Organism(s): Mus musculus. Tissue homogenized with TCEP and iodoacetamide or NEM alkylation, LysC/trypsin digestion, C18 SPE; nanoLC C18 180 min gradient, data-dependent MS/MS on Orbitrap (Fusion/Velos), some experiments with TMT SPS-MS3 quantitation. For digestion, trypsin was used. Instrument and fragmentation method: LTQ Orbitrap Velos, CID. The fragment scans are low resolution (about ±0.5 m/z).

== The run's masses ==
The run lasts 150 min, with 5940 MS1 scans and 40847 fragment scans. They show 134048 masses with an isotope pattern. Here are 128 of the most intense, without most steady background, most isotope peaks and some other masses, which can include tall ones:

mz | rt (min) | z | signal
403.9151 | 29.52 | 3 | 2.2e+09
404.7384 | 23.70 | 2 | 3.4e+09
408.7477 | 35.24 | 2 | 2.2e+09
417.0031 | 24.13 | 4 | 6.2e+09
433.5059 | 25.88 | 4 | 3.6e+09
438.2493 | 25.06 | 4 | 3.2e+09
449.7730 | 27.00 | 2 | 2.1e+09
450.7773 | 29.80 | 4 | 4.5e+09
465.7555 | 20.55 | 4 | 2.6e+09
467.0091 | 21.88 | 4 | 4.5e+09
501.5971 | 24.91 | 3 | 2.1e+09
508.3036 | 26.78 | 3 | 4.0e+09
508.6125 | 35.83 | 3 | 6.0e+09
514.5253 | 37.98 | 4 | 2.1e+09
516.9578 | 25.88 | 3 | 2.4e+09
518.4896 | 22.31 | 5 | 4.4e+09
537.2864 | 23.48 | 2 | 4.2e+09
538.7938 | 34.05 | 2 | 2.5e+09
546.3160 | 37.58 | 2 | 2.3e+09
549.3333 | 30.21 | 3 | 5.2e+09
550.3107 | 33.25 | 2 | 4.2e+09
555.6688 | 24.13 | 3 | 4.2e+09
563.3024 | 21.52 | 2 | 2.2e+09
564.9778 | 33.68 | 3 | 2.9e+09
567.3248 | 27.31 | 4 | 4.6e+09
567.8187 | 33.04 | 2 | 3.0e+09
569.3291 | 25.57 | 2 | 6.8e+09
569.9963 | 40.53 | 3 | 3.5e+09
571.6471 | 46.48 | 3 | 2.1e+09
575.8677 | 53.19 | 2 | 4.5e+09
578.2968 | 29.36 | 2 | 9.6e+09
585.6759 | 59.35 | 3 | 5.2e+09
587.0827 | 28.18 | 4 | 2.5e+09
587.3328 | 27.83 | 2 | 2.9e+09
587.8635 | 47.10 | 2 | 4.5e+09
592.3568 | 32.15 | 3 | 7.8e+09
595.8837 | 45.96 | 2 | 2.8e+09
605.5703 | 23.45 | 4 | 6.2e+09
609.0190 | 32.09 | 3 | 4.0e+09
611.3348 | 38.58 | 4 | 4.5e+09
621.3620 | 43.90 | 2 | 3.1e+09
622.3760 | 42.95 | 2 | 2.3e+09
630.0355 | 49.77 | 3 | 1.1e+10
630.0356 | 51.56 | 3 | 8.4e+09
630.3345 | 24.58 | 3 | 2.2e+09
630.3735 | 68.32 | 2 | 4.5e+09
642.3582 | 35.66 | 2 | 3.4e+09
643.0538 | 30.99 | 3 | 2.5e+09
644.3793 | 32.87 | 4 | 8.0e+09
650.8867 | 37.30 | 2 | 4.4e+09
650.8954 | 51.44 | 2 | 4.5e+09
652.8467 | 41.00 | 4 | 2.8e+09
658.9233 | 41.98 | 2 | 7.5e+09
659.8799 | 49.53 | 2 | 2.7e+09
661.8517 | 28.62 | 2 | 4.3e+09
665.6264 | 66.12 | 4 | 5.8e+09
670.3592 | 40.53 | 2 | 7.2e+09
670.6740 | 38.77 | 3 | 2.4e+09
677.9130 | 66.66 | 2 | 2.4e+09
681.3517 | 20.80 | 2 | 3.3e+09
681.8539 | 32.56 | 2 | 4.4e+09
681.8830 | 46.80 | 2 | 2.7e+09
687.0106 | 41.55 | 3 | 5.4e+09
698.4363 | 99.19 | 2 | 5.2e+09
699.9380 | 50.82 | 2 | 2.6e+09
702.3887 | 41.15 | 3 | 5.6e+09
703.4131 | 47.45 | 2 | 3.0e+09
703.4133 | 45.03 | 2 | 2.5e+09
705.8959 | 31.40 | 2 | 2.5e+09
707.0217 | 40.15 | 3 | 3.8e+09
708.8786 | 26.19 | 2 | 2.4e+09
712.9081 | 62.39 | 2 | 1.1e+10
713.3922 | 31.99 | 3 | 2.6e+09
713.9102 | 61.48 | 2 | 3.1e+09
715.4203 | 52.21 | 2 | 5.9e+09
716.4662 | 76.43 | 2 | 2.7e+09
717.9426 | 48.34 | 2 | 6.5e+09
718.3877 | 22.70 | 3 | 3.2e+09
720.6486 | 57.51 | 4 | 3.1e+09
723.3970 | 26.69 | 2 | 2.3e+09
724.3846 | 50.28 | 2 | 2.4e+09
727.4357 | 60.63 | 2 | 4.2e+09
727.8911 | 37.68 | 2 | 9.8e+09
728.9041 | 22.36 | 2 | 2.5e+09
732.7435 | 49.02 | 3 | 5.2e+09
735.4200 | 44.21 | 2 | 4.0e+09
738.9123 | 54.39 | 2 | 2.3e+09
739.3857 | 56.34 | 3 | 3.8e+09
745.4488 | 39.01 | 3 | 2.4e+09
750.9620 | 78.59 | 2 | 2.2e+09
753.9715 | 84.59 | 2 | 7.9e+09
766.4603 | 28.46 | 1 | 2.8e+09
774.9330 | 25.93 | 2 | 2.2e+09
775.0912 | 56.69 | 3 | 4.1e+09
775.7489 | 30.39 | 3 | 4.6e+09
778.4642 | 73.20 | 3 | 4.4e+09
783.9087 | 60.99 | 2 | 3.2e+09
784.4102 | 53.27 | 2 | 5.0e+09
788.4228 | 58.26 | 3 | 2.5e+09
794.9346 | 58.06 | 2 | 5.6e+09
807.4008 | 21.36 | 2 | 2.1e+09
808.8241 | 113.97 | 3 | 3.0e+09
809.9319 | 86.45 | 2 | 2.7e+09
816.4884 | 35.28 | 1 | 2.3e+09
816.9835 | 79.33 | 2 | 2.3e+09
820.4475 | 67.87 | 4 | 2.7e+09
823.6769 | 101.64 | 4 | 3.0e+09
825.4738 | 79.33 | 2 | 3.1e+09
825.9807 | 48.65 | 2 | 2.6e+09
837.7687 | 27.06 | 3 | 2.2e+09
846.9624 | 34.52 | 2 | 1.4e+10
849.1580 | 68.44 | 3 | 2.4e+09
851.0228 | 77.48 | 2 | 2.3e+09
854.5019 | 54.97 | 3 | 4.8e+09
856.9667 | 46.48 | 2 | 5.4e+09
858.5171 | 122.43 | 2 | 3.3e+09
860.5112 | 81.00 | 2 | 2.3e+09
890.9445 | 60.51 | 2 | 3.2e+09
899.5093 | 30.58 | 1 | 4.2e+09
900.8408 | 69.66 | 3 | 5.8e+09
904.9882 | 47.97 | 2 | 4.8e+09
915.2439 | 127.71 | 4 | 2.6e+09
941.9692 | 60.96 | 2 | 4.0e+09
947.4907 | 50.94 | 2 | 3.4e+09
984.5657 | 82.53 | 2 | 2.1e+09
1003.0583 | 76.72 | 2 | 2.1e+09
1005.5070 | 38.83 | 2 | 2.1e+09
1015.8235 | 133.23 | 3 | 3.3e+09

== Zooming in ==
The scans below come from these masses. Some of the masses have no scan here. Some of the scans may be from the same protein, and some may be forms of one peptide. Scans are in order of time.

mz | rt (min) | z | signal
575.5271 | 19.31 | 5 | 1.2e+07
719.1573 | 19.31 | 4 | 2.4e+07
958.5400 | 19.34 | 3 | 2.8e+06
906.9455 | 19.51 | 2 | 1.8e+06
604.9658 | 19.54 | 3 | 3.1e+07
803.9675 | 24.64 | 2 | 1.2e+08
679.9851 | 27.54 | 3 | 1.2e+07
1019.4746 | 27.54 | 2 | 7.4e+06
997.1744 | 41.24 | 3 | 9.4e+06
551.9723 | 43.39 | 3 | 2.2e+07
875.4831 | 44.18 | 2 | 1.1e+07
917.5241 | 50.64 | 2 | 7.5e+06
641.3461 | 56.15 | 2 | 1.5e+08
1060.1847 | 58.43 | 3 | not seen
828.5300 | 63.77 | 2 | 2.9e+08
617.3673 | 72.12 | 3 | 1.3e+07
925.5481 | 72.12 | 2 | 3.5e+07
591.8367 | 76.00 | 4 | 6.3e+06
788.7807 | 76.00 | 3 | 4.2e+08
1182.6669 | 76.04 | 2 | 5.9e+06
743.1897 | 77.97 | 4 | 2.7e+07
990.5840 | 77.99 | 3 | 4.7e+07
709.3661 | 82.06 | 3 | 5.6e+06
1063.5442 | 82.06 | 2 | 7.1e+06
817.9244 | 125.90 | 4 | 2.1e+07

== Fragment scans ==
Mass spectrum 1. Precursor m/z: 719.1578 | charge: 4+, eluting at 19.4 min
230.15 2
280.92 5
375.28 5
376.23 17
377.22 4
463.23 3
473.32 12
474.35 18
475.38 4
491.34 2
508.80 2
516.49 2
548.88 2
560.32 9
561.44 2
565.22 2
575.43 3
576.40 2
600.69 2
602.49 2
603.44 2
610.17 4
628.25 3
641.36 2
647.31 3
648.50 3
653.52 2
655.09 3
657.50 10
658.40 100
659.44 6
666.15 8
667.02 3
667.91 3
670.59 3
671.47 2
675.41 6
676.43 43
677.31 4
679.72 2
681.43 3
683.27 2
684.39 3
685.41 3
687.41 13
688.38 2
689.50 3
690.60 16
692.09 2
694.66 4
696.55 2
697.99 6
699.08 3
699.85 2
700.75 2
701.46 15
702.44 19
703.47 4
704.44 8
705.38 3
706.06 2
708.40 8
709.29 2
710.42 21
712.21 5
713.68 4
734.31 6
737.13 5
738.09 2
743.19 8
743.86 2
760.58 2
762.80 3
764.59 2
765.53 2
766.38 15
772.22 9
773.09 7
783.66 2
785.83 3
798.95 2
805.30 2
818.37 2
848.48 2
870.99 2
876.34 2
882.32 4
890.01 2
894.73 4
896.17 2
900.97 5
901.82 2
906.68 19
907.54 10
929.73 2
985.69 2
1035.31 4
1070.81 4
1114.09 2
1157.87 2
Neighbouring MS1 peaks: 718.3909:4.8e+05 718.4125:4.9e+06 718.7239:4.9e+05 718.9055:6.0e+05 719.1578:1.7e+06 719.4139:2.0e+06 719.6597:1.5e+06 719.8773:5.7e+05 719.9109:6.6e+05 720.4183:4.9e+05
Interpretation: (tmt)-TAAK(tmt)GEATAERPGEAAVASSPSK(tmt) - 99%
Source protein: Myristoylated alanine-rich C-kinase substrate (Marcks, P26645)
Peaks accounted for: 376.23 y1; 377.22 y1 M+1; 463.23 y2; 473.32 b3; 560.32 y3; 561.44 y3 M+1; 647.31 y4; 676.43 y19-H2O 3+ or y19-NH3 3+; 690.60 b17 3+; 743.19 b19 3+ or y13 2+; 772.22 b20 3+; 805.30 y6; 1114.09 b19 2+

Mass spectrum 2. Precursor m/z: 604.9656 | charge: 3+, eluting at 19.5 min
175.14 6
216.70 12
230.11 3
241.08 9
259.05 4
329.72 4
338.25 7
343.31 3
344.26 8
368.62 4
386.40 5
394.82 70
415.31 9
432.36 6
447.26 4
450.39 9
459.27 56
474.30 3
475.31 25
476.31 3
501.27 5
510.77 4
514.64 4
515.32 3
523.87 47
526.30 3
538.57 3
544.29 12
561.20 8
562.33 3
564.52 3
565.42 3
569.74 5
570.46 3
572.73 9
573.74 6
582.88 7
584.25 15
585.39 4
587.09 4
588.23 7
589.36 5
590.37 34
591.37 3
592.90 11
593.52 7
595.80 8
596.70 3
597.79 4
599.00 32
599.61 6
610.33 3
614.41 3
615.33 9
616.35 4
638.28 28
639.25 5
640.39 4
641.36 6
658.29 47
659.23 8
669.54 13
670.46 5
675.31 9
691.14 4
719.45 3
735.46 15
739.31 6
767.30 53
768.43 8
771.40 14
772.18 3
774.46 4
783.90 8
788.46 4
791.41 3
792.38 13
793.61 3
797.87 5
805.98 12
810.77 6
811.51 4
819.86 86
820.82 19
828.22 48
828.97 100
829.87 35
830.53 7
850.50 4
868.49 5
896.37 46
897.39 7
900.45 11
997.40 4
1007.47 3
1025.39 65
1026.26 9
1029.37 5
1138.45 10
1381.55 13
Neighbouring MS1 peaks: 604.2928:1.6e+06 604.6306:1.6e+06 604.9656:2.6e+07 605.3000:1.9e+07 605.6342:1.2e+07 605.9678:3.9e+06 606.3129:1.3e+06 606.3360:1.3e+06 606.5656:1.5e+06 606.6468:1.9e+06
Interpretation: (tmt)-NMYEEEINETRR - 99%
Source protein: Lamin-B1 (Lmnb1, P14733)
Peaks accounted for: 175.14 y1; 216.70 y3 2+; 344.26 b1; 394.82 y6 2+; 432.36 y3; 447.26 a2; 450.39 y7-H2O 2+; 459.27 y7 2+; 475.31 b2; 476.31 b2 M+1; 523.87 y8 2+; 544.29 y4-NH3; 569.74 b7 2+; 588.23 y9 2+; 599.00 parent-H2O 3+; 610.33 a3; 638.28 b3; 639.25 b3 M+1; 658.29 y5-NH3; 659.23 y5-NH3 M+1; 669.54 y10 2+; 675.31 y5; 735.46 y11 2+; 767.30 b4; 768.43 b4 M+1; 771.40 y6-NH3; 788.46 y6; 819.86 b11 2+; 896.37 b5; 897.39 b5 M+1; 900.45 y7-NH3; 1025.39 b6; 1026.26 b6 M+1; 1138.45 b7; 1381.55 b9

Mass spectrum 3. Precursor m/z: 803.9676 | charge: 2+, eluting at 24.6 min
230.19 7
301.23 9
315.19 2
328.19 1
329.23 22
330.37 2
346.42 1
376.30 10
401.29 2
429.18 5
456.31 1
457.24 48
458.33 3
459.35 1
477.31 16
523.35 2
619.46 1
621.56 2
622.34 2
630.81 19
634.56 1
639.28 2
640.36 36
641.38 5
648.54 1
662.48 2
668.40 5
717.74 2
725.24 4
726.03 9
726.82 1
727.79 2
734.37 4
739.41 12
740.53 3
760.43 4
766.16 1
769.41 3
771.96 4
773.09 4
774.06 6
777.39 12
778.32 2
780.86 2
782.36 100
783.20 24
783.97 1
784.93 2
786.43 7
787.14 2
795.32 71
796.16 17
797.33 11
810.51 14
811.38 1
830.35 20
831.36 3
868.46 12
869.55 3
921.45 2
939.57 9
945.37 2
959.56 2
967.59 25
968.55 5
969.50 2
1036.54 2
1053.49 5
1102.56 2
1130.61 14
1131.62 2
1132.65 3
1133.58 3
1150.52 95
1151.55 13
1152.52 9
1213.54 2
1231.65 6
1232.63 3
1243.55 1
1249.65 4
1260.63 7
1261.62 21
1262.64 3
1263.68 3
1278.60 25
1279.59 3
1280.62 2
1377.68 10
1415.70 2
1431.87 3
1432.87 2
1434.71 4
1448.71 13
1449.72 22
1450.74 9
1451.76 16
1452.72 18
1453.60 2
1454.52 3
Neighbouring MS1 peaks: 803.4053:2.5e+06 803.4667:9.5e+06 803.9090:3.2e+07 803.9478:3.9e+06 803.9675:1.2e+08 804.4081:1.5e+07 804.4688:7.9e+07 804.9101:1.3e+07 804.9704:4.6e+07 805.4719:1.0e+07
Interpretation: (tmt)-VQPNEAVYTK(tmt) - 99%
Source protein: Glucose-6-phosphate 1-dehydrogenase X (G6pdx, Q00612)
Peaks accounted for: 301.23 a1; 329.23 b1; 376.30 y1; 457.24 b2; 458.33 b2 M+1; 477.31 y2; 630.81 y9-H2O 2+; 640.36 y3; 641.38 y3 M+1; 668.40 b4; 739.41 y4; 740.53 y4 M+1; 769.41 a5; 795.32 parent-H2O 2+; 810.51 y5; 811.38 y5 M+1; 868.46 b6; 869.55 b6 M+1; 939.57 y6; 967.59 b7; 968.55 b7 M+1; 1053.49 y7; 1102.56 a8; 1130.61 b8; 1131.62 b8 M+1; 1132.65 y8-H2O; 1150.52 y8; 1151.55 y8 M+1; 1231.65 b9; 1232.63 b9 M+1; 1260.63 y9-H2O; 1261.62 y9-NH3; 1262.64 y9-NH3 M+1; 1278.60 y9; 1279.59 y9 M+1

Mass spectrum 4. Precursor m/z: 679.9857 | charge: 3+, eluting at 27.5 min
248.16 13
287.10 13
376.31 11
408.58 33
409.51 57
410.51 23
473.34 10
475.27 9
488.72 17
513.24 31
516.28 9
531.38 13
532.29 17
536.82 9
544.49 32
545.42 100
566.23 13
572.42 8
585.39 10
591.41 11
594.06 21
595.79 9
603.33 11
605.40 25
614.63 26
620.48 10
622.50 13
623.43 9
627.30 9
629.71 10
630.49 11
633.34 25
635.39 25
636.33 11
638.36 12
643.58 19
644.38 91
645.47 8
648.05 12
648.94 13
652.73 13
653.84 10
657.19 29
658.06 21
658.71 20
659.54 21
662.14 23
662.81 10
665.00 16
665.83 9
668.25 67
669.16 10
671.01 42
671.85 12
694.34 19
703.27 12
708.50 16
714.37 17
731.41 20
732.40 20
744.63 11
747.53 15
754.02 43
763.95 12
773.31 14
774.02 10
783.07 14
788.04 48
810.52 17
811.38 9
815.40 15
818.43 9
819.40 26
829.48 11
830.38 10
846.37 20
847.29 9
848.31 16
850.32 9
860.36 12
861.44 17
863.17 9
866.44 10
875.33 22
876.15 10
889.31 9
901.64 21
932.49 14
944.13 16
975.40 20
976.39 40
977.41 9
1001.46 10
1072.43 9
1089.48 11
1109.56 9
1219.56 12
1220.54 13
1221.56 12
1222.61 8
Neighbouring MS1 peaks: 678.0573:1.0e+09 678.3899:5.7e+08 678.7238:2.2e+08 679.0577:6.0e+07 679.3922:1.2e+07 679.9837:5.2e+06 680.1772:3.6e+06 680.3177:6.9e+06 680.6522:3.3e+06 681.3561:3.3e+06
Interpretation: (tmt)-NIQETC(nem)M(ox)SQTGWNR - 90%
Source protein: Glucose-6-phosphate 1-dehydrogenase X (G6pdx, Q00612)
Peaks accounted for: 475.27 y3; 532.29 y4; 585.39 b3; 595.79 b7 2+; 633.34 y5; 662.81 y10 2+; 714.37 b4; 754.02 b10 2+; 815.40 b5; 932.49 b13 2+

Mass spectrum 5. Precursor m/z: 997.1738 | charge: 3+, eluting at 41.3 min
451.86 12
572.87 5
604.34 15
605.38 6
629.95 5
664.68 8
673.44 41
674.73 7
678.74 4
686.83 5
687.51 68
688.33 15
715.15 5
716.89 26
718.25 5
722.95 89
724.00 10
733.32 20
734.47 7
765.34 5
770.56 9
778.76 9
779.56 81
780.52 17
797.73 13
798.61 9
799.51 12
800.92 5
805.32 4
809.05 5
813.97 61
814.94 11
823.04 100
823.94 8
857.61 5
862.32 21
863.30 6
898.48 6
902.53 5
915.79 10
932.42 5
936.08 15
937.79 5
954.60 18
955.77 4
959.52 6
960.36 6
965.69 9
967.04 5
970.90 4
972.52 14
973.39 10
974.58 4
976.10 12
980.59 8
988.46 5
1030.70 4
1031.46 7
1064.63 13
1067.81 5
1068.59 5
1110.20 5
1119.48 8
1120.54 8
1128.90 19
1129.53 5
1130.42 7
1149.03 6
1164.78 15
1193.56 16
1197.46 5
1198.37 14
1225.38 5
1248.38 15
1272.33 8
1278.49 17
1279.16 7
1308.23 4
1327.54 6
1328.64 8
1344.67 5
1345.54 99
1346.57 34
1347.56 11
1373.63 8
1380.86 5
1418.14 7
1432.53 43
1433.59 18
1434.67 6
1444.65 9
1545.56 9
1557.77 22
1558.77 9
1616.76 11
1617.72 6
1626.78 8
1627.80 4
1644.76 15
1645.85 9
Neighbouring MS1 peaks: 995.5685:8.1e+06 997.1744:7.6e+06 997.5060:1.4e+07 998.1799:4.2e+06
Interpretation: (tmt)-K(tmt)AEDIENDALSPEEQEEC(nem)K(tmt) - 99%
Source protein: E3 SUMO-protein ligase RanBP2 (Ranbp2, Q9ERU9)
Peaks accounted for: 451.86 b4 2+; 572.87 b6 2+; 604.34 y2; 605.38 y2 M+1; 629.95 b7 2+; 673.44 y8 2+; 687.51 b8 2+; 716.89 y9 2+; 722.95 b9 2+; 733.32 y3; 734.47 y3 M+1; 770.56 b10-H2O 2+; 779.56 b10 2+; 809.05 y11 2+; 813.97 b11-H2O 2+; 823.04 b11 2+; 862.32 y4; 863.30 y4 M+1; 902.53 b4; 936.08 b13 2+; 1064.63 b15 2+; 1119.48 y6; 1120.54 y6 M+1; 1128.90 b16 2+; 1248.38 y7; 1327.54 y8-H2O; 1345.54 y8; 1346.57 y8 M+1; 1373.63 b8; 1432.53 y9; 1433.59 y9 M+1; 1444.65 b9; 1545.56 y10; 1557.77 b10; 1558.77 b10 M+1; 1616.76 y11; 1617.72 y11 M+1; 1626.78 b11-H2O; 1644.76 b11; 1645.85 b11 M+1

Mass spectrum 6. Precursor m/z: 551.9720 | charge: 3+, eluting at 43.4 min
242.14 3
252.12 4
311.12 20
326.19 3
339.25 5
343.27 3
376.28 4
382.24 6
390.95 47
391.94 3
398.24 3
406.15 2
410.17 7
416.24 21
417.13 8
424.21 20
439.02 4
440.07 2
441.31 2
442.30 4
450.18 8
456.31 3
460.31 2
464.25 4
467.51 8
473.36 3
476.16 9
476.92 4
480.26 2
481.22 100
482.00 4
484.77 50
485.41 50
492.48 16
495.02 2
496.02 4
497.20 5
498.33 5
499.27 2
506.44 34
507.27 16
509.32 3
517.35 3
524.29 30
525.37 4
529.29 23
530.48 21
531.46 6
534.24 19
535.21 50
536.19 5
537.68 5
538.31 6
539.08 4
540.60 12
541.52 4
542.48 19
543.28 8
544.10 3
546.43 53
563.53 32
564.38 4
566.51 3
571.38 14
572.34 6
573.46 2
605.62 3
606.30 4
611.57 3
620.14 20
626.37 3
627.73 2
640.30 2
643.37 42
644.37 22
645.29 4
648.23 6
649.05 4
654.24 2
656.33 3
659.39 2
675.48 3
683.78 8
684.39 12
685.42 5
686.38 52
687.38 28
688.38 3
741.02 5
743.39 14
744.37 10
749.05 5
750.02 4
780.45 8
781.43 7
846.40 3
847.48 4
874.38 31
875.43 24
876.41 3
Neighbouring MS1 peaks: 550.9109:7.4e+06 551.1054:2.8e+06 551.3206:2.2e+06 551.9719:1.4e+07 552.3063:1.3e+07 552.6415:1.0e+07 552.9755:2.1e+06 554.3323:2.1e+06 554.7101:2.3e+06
Interpretation: (tmt)-LVEDGMHNLGALR - 99%
Source protein: Vacuolar fusion protein MON1 homolog B (Mon1b, Q8BMQ8)
Peaks accounted for: 343.27 b1; 390.95 y7 2+; 416.24 y4; 417.13 y4 M+1; 424.21 b2-H2O; 442.30 b2; 484.77 y9 2+; 506.44 b7 2+; 529.29 y5; 542.48 y10 2+; 563.53 b8 2+; 571.38 b3; 572.34 b3 M+1; 620.14 b9 2+; 643.37 y6; 644.37 y6 M+1; 686.38 b4; 687.38 b4 M+1; 743.39 b5; 780.45 y7; 874.38 b6

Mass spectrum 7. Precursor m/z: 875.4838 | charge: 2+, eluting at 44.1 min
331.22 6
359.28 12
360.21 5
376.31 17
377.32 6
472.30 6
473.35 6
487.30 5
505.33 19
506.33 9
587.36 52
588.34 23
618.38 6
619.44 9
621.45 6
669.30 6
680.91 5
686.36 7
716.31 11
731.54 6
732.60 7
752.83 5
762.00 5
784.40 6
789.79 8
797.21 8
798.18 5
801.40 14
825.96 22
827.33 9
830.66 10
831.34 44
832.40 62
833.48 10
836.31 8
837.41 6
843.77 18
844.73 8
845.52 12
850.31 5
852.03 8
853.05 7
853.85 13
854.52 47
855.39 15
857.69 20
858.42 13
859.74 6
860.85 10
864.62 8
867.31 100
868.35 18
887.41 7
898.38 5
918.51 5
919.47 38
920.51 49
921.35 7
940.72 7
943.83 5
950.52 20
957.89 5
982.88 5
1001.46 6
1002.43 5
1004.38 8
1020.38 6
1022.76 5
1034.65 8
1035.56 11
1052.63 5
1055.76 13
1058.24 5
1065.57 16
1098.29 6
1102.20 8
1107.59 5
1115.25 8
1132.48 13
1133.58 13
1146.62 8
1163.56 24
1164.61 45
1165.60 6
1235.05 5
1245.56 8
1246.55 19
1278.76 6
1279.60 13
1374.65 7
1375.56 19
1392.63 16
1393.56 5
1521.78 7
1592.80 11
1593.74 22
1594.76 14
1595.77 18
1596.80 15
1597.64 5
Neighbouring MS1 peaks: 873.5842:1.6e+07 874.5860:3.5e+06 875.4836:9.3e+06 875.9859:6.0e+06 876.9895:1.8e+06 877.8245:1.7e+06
Interpretation: (tmt)-ELDEDSTLIEK(tmt) - 99%
Source protein: Sterile alpha motif domain-containing protein 9-like (Samd9l, Q69Z37)
Peaks accounted for: 331.22 a1; 359.28 b1 or y1-NH3; 376.31 y1; 377.32 y1 M+1; 472.30 b2; 487.30 y2-H2O; 505.33 y2; 587.36 b3; 588.34 b3 M+1; 618.38 y3; 716.31 b4; 731.54 y4; 831.34 b5; 832.40 y5; 833.48 y5 M+1; 867.31 parent-NH3 2+; 918.51 b6; 919.47 y6; 1001.46 b7-H2O; 1002.43 b7-H2O M+1; 1034.65 y7; 1132.48 b8; 1146.62 y8-NH3; 1163.56 y8; 1245.56 b9; 1278.76 y9

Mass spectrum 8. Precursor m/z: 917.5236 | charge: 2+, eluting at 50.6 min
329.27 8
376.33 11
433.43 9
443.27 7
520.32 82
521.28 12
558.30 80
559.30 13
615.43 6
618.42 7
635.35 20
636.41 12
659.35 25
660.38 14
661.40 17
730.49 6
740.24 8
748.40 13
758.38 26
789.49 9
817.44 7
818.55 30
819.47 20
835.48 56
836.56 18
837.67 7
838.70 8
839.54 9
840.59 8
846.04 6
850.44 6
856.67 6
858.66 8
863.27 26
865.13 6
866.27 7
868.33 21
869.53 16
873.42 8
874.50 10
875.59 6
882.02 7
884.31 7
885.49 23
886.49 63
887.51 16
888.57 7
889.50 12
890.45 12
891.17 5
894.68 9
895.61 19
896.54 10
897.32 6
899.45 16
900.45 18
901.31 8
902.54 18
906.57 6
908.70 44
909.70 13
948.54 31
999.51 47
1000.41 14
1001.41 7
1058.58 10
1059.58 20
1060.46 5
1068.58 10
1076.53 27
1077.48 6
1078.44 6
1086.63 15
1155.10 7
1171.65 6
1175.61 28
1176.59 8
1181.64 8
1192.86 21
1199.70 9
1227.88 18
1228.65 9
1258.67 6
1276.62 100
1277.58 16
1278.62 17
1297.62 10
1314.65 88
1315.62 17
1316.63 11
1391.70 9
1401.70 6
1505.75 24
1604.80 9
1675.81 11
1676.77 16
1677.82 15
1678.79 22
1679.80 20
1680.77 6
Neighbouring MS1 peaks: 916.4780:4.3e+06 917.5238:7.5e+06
Interpretation: (tmt)-VNDTVQISLDSGK(tmt) - 99%
Source protein: a variant or close relative of Small ribosomal subunit protein eS4 (Rps4x, P62702)
Peaks accounted for: 329.27 b1; 376.33 y1; 443.27 b2; 520.32 y3; 521.28 y3 M+1; 558.30 b3; 559.30 b3 M+1; 618.42 y4-NH3; 635.35 y4; 659.35 b4; 660.38 b4 M+1; 740.24 b5-H2O; 748.40 y5; 758.38 b5; 817.44 y6-H2O; 835.48 y6; 836.56 y6 M+1; 886.49 b6; 887.51 b6 M+1; 908.70 parent-H2O 2+; 948.54 y7; 999.51 b7; 1000.41 b7 M+1; 1058.58 y8-H2O or a8; 1059.58 y8-NH3; 1060.46 y8-NH3 M+1; 1068.58 b8-H2O; 1076.53 y8; 1077.48 y8 M+1; 1086.63 b8; 1171.65 a9; 1175.61 y9; 1176.59 y9 M+1; 1181.64 b9-H2O; 1199.70 b9; 1258.67 y10-H2O; 1276.62 y10; 1277.58 y10 M+1; 1297.62 b10-NH3; 1314.65 b10; 1315.62 b10 M+1; 1391.70 y11; 1401.70 b11; 1505.75 y12

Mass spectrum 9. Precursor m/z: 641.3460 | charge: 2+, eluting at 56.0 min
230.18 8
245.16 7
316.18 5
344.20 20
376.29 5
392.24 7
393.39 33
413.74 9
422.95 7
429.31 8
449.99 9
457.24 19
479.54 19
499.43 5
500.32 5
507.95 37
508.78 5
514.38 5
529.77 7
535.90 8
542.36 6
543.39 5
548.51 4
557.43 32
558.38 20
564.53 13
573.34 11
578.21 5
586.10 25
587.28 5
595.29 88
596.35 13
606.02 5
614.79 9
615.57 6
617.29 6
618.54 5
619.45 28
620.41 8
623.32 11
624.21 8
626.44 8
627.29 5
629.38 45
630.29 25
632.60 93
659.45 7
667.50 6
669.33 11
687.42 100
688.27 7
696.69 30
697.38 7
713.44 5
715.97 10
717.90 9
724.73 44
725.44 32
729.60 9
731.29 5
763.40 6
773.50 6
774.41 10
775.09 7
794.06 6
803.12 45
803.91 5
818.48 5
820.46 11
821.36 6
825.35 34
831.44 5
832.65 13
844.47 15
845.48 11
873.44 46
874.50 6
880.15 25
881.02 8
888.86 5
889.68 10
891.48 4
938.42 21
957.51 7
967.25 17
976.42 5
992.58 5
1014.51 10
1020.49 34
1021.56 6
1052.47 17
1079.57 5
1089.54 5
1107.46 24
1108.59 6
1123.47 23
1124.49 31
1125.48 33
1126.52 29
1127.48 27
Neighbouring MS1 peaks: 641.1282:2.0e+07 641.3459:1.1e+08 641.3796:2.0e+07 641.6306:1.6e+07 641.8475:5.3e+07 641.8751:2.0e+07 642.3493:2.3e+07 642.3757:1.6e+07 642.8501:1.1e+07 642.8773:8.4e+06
Interpretation: (tmt)-NLTEWFSR - 99%
Source protein: NLR family member X1 (Nlrx1, Q3TL44)
Peaks accounted for: 245.16 y2-NH3; 316.18 a1; 344.20 b1; 392.24 y3-NH3; 429.31 a2; 457.24 b2; 578.21 y4-NH3; 595.29 y4; 596.35 y4 M+1; 632.60 parent-H2O 2+; 669.33 b4-H2O; 687.42 b4; 688.27 b4 M+1; 825.35 y6; 873.44 b5; 874.50 b5 M+1; 938.42 y7; 1020.49 b6; 1021.56 b6 M+1; 1079.57 a7; 1089.54 b7-H2O; 1107.46 b7; 1108.59 b7 M+1

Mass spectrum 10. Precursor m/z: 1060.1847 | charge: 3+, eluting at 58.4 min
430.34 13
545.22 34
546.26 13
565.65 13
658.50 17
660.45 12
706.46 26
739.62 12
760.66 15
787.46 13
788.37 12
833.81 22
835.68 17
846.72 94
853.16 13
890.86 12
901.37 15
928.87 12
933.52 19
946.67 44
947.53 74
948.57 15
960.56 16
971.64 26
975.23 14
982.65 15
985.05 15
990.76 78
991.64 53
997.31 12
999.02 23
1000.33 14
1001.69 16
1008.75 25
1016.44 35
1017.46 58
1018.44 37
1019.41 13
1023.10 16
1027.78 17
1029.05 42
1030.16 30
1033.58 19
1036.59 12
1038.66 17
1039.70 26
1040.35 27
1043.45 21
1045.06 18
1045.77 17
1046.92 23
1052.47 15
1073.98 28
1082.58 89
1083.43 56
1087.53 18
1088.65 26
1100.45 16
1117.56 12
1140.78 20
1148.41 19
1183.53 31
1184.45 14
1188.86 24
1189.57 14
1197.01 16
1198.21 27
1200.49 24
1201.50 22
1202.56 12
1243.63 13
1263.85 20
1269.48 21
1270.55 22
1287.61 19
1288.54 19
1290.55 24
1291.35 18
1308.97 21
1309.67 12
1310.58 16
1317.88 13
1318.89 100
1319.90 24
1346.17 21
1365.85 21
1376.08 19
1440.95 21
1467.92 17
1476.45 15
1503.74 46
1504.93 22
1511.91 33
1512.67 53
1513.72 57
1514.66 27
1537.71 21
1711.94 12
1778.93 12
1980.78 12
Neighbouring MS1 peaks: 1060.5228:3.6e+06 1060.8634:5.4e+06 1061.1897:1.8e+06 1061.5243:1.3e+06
Interpretation: (tmt)-AEDIENDALSPEEQEEC(nem)K(tmt)NYLR - 99%
Source protein: E3 SUMO-protein ligase RanBP2 (Ranbp2, Q9ERU9)
Peaks accounted for: 430.34 b2; 545.22 b3; 546.26 b3 M+1; 658.50 b4; 660.45 y13 3+; 787.46 b5; 901.37 b6; 946.67 y12 2+; 1016.44 b7; 1046.92 y14 2+; 1087.53 b8; 1183.53 b9-NH3; 1184.45 b9-NH3 M+1; 1197.01 y17 2+; 1200.49 b9; 1201.50 b9 M+1; 1270.55 b10-NH3; 1287.61 b10; 1288.54 b10 M+1; 1317.88 y19 2+; 1513.72 b12; 1514.66 b12 M+1

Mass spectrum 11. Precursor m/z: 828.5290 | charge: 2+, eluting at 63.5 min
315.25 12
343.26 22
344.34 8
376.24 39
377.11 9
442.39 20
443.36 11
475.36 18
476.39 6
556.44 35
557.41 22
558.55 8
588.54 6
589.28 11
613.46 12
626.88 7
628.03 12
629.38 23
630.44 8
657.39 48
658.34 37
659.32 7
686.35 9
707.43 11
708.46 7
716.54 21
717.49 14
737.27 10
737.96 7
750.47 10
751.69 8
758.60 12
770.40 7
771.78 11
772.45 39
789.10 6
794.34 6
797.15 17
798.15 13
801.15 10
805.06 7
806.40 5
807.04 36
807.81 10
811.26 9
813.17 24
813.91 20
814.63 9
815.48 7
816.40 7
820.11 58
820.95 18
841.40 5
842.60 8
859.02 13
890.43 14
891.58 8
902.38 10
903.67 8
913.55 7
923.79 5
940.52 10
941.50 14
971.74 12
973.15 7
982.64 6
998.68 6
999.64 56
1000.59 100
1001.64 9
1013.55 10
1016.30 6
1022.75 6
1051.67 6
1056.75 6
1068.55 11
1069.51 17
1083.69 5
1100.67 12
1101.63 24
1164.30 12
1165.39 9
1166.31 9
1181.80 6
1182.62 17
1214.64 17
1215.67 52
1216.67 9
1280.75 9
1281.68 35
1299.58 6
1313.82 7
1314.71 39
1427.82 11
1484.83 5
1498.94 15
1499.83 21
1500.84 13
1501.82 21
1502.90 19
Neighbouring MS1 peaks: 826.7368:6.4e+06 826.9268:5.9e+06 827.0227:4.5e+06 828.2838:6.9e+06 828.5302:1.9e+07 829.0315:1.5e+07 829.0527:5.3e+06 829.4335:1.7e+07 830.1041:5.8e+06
Interpretation: (tmt)-LVNTPSVQLVK(tmt) - 99%
Source protein: [Pyruvate dehydrogenase (acetyl-transferring)] kinase isozyme 4, mitochondrial (Pdk4, O70571)
Peaks accounted for: 315.25 a1; 343.26 b1; 376.24 y1; 377.11 y1 M+1; 442.39 b2; 475.36 y2; 476.39 y2 M+1; 556.44 b3; 588.54 y3; 629.38 a4; 657.39 b4; 716.54 y4; 841.40 b6; 940.52 b7; 982.64 y7-NH3; 999.64 y7; 1051.67 b8-NH3; 1068.55 b8; 1083.69 y8-NH3; 1100.67 y8; 1181.80 b9; 1214.64 y9; 1280.75 b10; 1313.82 y10

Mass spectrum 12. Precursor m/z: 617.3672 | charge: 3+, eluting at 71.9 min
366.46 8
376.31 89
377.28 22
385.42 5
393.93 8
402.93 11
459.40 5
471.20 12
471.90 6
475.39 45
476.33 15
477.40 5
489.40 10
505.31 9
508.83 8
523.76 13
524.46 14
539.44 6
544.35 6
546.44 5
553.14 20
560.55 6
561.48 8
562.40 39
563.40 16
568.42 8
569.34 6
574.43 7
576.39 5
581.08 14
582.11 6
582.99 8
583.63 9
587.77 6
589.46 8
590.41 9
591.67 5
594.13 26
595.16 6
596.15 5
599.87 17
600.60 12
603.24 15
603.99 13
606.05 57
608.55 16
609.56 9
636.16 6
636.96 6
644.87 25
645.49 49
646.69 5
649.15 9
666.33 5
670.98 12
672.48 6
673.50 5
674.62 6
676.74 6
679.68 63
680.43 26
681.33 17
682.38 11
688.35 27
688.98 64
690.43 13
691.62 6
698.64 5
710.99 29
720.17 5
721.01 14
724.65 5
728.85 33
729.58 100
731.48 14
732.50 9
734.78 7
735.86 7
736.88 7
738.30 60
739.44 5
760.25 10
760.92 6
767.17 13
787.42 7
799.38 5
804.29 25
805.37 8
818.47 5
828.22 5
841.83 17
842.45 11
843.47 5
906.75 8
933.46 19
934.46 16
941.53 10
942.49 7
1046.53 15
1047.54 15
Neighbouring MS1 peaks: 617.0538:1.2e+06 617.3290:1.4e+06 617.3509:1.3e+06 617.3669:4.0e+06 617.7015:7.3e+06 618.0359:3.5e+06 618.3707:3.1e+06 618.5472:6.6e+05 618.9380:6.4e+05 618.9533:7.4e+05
Interpretation: (tmt)-QFLLSDINQSVK(tmt) - 98%
Source protein: Phenylalanine--tRNA ligase, mitochondrial (Fars2, Q99M01)
Peaks accounted for: 376.31 y1; 377.28 y1 M+1; 402.93 y5 2+; 459.40 y6 2+; 475.39 y2; 476.33 y2 M+1; 505.31 b2; 523.76 b7 2+; 544.35 y3-H2O; 562.40 y3; 563.40 y3 M+1; 581.08 b8 2+; 590.41 a3; 644.87 b9 2+; 672.48 y4-H2O; 679.68 b10-H2O 2+; 688.35 b10 2+; 690.43 y4; 691.62 y4 M+1; 728.85 b11-H2O 2+; 731.48 b4; 738.30 b11 2+; 818.47 b5; 933.46 b6

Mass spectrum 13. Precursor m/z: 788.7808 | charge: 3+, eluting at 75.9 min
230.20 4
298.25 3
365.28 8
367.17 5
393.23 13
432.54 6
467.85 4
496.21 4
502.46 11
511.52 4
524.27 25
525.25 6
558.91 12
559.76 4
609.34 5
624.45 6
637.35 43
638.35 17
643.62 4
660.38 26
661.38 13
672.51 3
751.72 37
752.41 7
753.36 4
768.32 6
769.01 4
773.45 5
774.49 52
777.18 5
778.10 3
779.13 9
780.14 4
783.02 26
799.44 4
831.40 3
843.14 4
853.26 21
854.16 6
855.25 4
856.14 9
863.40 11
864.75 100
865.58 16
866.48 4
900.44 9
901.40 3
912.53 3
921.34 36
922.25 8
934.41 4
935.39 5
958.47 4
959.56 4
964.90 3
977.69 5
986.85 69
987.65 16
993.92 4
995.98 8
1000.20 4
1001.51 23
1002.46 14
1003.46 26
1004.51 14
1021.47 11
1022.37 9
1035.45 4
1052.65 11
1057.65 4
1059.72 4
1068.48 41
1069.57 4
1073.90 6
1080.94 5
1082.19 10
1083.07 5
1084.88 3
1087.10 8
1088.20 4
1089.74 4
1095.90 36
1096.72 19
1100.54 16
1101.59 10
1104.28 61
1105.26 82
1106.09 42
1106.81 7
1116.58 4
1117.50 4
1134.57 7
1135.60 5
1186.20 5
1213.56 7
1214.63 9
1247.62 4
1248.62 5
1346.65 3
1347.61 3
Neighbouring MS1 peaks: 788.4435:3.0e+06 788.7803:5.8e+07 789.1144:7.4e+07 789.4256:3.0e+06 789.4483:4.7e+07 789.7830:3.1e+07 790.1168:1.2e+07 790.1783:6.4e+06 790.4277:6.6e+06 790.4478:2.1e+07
Interpretation: (tmt)-YMLPEASILVTTRPSTISR - 99%
Source protein: NLR family member X1 (Nlrx1, Q3TL44)
Peaks accounted for: 365.28 a1; 393.23 b1; 496.21 a2; 524.27 b2; 525.25 b2 M+1; 609.34 a3; 637.35 b3; 638.35 b3 M+1; 660.38 y6; 661.38 y6 M+1; 672.51 y12 2+; 751.72 y14 2+; 783.02 parent-H2O 3+; 799.44 y7-NH3; 853.26 b13 2+; 863.40 b5; 864.75 y16 2+; 900.44 y8-NH3; 901.40 y8-NH3 M+1; 921.34 y17 2+; 934.41 b6; 986.85 y18 2+; 995.98 b16 2+; 1001.51 y9-NH3; 1002.46 y9-NH3 M+1; 1003.46 b7-H2O; 1004.51 b7-H2O M+1; 1021.47 b7; 1022.37 b7 M+1; 1095.90 b18 2+; 1100.54 y10-NH3; 1101.59 y10-NH3 M+1; 1116.58 b8-H2O; 1134.57 b8; 1135.60 b8 M+1; 1247.62 b9; 1346.65 b10; 1347.61 b10 M+1

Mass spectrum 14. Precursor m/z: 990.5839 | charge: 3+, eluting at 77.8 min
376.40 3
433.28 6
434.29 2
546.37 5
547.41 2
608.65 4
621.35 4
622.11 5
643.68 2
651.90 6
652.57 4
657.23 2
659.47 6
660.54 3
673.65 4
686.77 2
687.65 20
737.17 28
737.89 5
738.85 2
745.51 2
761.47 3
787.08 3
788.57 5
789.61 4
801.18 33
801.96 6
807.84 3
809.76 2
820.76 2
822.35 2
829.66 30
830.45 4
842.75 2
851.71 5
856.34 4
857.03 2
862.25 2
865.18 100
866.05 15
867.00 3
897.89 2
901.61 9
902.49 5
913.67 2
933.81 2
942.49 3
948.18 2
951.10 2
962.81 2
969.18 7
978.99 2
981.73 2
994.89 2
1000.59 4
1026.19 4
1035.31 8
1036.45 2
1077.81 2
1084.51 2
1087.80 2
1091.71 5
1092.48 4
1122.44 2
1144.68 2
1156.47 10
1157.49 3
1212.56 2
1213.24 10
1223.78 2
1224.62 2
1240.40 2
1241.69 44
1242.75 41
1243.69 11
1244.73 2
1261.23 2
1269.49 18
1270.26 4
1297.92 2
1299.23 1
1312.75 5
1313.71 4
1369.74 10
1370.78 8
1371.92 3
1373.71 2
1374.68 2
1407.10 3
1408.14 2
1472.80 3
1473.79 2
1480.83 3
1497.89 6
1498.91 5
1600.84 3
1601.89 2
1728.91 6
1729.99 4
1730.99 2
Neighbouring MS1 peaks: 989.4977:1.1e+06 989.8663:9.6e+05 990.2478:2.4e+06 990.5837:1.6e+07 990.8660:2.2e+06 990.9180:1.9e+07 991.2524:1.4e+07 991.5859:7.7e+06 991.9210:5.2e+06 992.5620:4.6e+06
Interpretation: (tmt)-SSK(tmt)PAASQSAVQGAPGSVLEILGK(tmt) - 99%
Source protein: Phenylalanine--tRNA ligase, mitochondrial (Fars2, Q99M01)
Peaks accounted for: 433.28 y2; 434.29 y2 M+1; 546.37 y3; 547.41 y3 M+1; 621.35 y10 2+; 659.47 y4; 660.54 y4 M+1; 687.65 b10 2+; 737.17 b11 2+; 761.47 b3; 788.57 y5; 801.18 b12 2+; 829.66 b13 2+; 865.18 b14 2+; 901.61 y6; 902.49 y6 M+1; 1091.71 b19 2+; 1144.68 y9; 1156.47 b20 2+; 1223.78 y10-H2O; 1224.62 y10-H2O M+1; 1241.69 y10; 1242.75 y10 M+1; 1269.49 b22 2+; 1312.75 y11; 1313.71 y11 M+1; 1369.74 y12; 1370.78 y12 M+1; 1373.71 b10; 1374.68 b10 M+1; 1472.80 b11; 1473.79 b11 M+1; 1480.83 y13-NH3; 1497.89 y13; 1498.91 y13 M+1; 1600.84 b12; 1601.89 b12 M+1; 1728.91 b14; 1729.99 b14 M+1

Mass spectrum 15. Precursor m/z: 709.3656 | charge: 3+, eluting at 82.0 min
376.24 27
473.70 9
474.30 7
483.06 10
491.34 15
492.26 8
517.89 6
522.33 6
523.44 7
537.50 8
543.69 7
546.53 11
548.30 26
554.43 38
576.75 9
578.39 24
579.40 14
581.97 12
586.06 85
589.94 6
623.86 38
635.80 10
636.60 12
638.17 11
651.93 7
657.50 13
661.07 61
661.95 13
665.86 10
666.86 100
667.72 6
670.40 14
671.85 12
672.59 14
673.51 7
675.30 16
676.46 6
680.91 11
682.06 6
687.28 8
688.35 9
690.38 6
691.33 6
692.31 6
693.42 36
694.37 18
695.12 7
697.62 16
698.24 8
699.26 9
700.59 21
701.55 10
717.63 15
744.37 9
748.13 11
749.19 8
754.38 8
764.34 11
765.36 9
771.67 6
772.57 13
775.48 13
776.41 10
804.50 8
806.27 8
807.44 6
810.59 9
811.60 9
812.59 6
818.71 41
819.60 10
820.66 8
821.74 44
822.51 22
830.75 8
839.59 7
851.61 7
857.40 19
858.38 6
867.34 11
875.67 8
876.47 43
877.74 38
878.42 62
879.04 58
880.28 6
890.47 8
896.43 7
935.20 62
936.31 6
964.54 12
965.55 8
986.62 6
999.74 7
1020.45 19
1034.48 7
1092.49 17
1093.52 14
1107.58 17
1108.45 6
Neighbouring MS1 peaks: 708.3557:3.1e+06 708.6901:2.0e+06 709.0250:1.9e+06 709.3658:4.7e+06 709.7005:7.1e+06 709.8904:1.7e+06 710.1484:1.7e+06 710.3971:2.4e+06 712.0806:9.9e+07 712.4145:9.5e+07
Interpretation: (tmt)-EYLESLQC(nem)LDSDK(tmt) - 90%
Source protein: E3 SUMO-protein ligase RanBP2 (Ranbp2, Q9ERU9)
Peaks accounted for: 376.24 y1; 483.06 b6 2+; 491.34 y2; 517.89 y6 2+; 522.33 b2; 578.39 y3; 581.97 y7 2+; 661.07 b8 2+; 693.42 y4; 694.37 y4 M+1; 717.63 b9 2+; 764.34 b4; 818.71 b11 2+; 851.61 b5; 964.54 b6; 965.55 b6 M+1; 1034.48 y6; 1092.49 b7; 1093.52 b7 M+1

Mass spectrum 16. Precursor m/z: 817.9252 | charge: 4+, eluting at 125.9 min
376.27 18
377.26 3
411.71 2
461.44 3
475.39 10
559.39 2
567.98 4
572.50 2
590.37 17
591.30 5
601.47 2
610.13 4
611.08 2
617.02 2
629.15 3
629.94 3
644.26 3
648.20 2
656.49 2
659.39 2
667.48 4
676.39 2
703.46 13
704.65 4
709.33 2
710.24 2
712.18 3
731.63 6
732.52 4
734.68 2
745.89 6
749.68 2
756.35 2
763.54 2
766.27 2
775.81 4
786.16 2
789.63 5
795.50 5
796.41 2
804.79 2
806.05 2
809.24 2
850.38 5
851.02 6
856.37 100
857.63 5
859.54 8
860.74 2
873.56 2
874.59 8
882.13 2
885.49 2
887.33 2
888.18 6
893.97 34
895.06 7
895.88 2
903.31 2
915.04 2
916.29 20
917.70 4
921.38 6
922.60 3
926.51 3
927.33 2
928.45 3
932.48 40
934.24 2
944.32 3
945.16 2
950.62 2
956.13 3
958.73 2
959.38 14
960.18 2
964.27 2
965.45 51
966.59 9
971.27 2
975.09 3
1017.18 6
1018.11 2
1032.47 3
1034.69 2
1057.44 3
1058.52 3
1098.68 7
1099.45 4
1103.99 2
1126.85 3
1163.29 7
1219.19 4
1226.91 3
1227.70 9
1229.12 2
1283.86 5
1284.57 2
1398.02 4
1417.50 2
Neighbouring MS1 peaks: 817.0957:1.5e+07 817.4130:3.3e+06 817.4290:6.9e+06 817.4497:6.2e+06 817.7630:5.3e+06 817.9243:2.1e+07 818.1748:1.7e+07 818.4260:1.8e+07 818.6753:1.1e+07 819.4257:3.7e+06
Interpretation: (tmt)-EMAEIRDQMQQQLSDYEQLLDVK(tmt) - 99%
Source protein: Lamin-B1 (Lmnb1, P14733)
Peaks accounted for: 376.27 y1; 377.26 y1 M+1; 475.39 y2; 590.37 y3; 591.30 y3 M+1; 703.46 y4; 704.65 y4 M+1; 795.50 b11 2+; 859.54 b12 2+; 916.29 b13 2+; 959.38 b14 2+ or b6

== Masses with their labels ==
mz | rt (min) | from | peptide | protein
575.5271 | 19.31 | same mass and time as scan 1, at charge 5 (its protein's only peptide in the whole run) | (tmt)-TAAK(tmt)GEATAERPGEAAVASSPSK(tmt) | Marcks (rests on one peptide)
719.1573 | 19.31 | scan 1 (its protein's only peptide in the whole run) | (tmt)-TAAK(tmt)GEATAERPGEAAVASSPSK(tmt) | Marcks (rests on one peptide)
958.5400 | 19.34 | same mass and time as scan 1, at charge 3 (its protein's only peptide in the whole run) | (tmt)-TAAK(tmt)GEATAERPGEAAVASSPSK(tmt) | Marcks (rests on one peptide)
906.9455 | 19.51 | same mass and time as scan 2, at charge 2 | (tmt)-NMYEEEINETRR | Lmnb1
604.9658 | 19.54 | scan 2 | (tmt)-NMYEEEINETRR | Lmnb1
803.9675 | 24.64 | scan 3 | (tmt)-VQPNEAVYTK(tmt) | G6pdx
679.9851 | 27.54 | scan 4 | (tmt)-NIQETC(nem)M(ox)SQTGWNR | G6pdx
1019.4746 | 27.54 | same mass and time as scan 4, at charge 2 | (tmt)-NIQETC(nem)M(ox)SQTGWNR | G6pdx
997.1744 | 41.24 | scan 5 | (tmt)-K(tmt)AEDIENDALSPEEQEEC(nem)K(tmt) | Ranbp2
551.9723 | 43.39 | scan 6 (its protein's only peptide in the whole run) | (tmt)-LVEDGMHNLGALR | Mon1b (rests on one peptide)
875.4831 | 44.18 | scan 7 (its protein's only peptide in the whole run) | (tmt)-ELDEDSTLIEK(tmt) | Samd9l (rests on one peptide)
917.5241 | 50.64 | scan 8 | (tmt)-VNDTVQISLDSGK(tmt) | a variant or close relative of Rps4x
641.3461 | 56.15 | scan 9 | (tmt)-NLTEWFSR | Nlrx1
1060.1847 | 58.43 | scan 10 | (tmt)-AEDIENDALSPEEQEEC(nem)K(tmt)NYLR | Ranbp2
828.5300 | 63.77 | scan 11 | (tmt)-LVNTPSVQLVK(tmt) | Pdk4
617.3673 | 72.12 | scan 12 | (tmt)-QFLLSDINQSVK(tmt) | Fars2
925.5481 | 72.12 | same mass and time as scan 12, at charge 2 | (tmt)-QFLLSDINQSVK(tmt) | Fars2
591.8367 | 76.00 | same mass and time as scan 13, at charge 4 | (tmt)-YMLPEASILVTTRPSTISR | Nlrx1
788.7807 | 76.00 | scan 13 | (tmt)-YMLPEASILVTTRPSTISR | Nlrx1
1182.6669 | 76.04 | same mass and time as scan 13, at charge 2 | (tmt)-YMLPEASILVTTRPSTISR | Nlrx1
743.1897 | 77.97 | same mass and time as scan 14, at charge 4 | (tmt)-SSK(tmt)PAASQSAVQGAPGSVLEILGK(tmt) | Fars2
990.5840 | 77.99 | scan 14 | (tmt)-SSK(tmt)PAASQSAVQGAPGSVLEILGK(tmt) | Fars2
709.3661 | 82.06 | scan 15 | (tmt)-EYLESLQC(nem)LDSDK(tmt) | Ranbp2
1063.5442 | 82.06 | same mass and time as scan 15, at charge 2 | (tmt)-EYLESLQC(nem)LDSDK(tmt) | Ranbp2
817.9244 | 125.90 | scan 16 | (tmt)-EMAEIRDQMQQQLSDYEQLLDVK(tmt) | Lmnb1

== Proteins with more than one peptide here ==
- Scans 2 and 16: 2 peptides of Lamin-B1 (Lmnb1, P14733). These scans cover residues 211-222 and 346-368 of its 588 residues.
- Scans 3 and 4: 2 peptides of Glucose-6-phosphate 1-dehydrogenase X (G6pdx, Q00612). These scans cover residues 153-166 and 394-403 of its 515 residues.
- Scans 5, 10 and 15: 3 peptides of E3 SUMO-protein ligase RanBP2 (Ranbp2, Q9ERU9). These scans cover residues 213-225 and 690-712 of its 3053 residues.
- Scans 9 and 13: 2 peptides of NLR family member X1 (Nlrx1, Q3TL44). These scans cover residues 85-92 and 279-297 of its 975 residues.
- Scans 12 and 14: 2 peptides of Phenylalanine--tRNA ligase, mitochondrial (Fars2, Q99M01). These scans cover residues 33-56 and 342-353 of its 451 residues.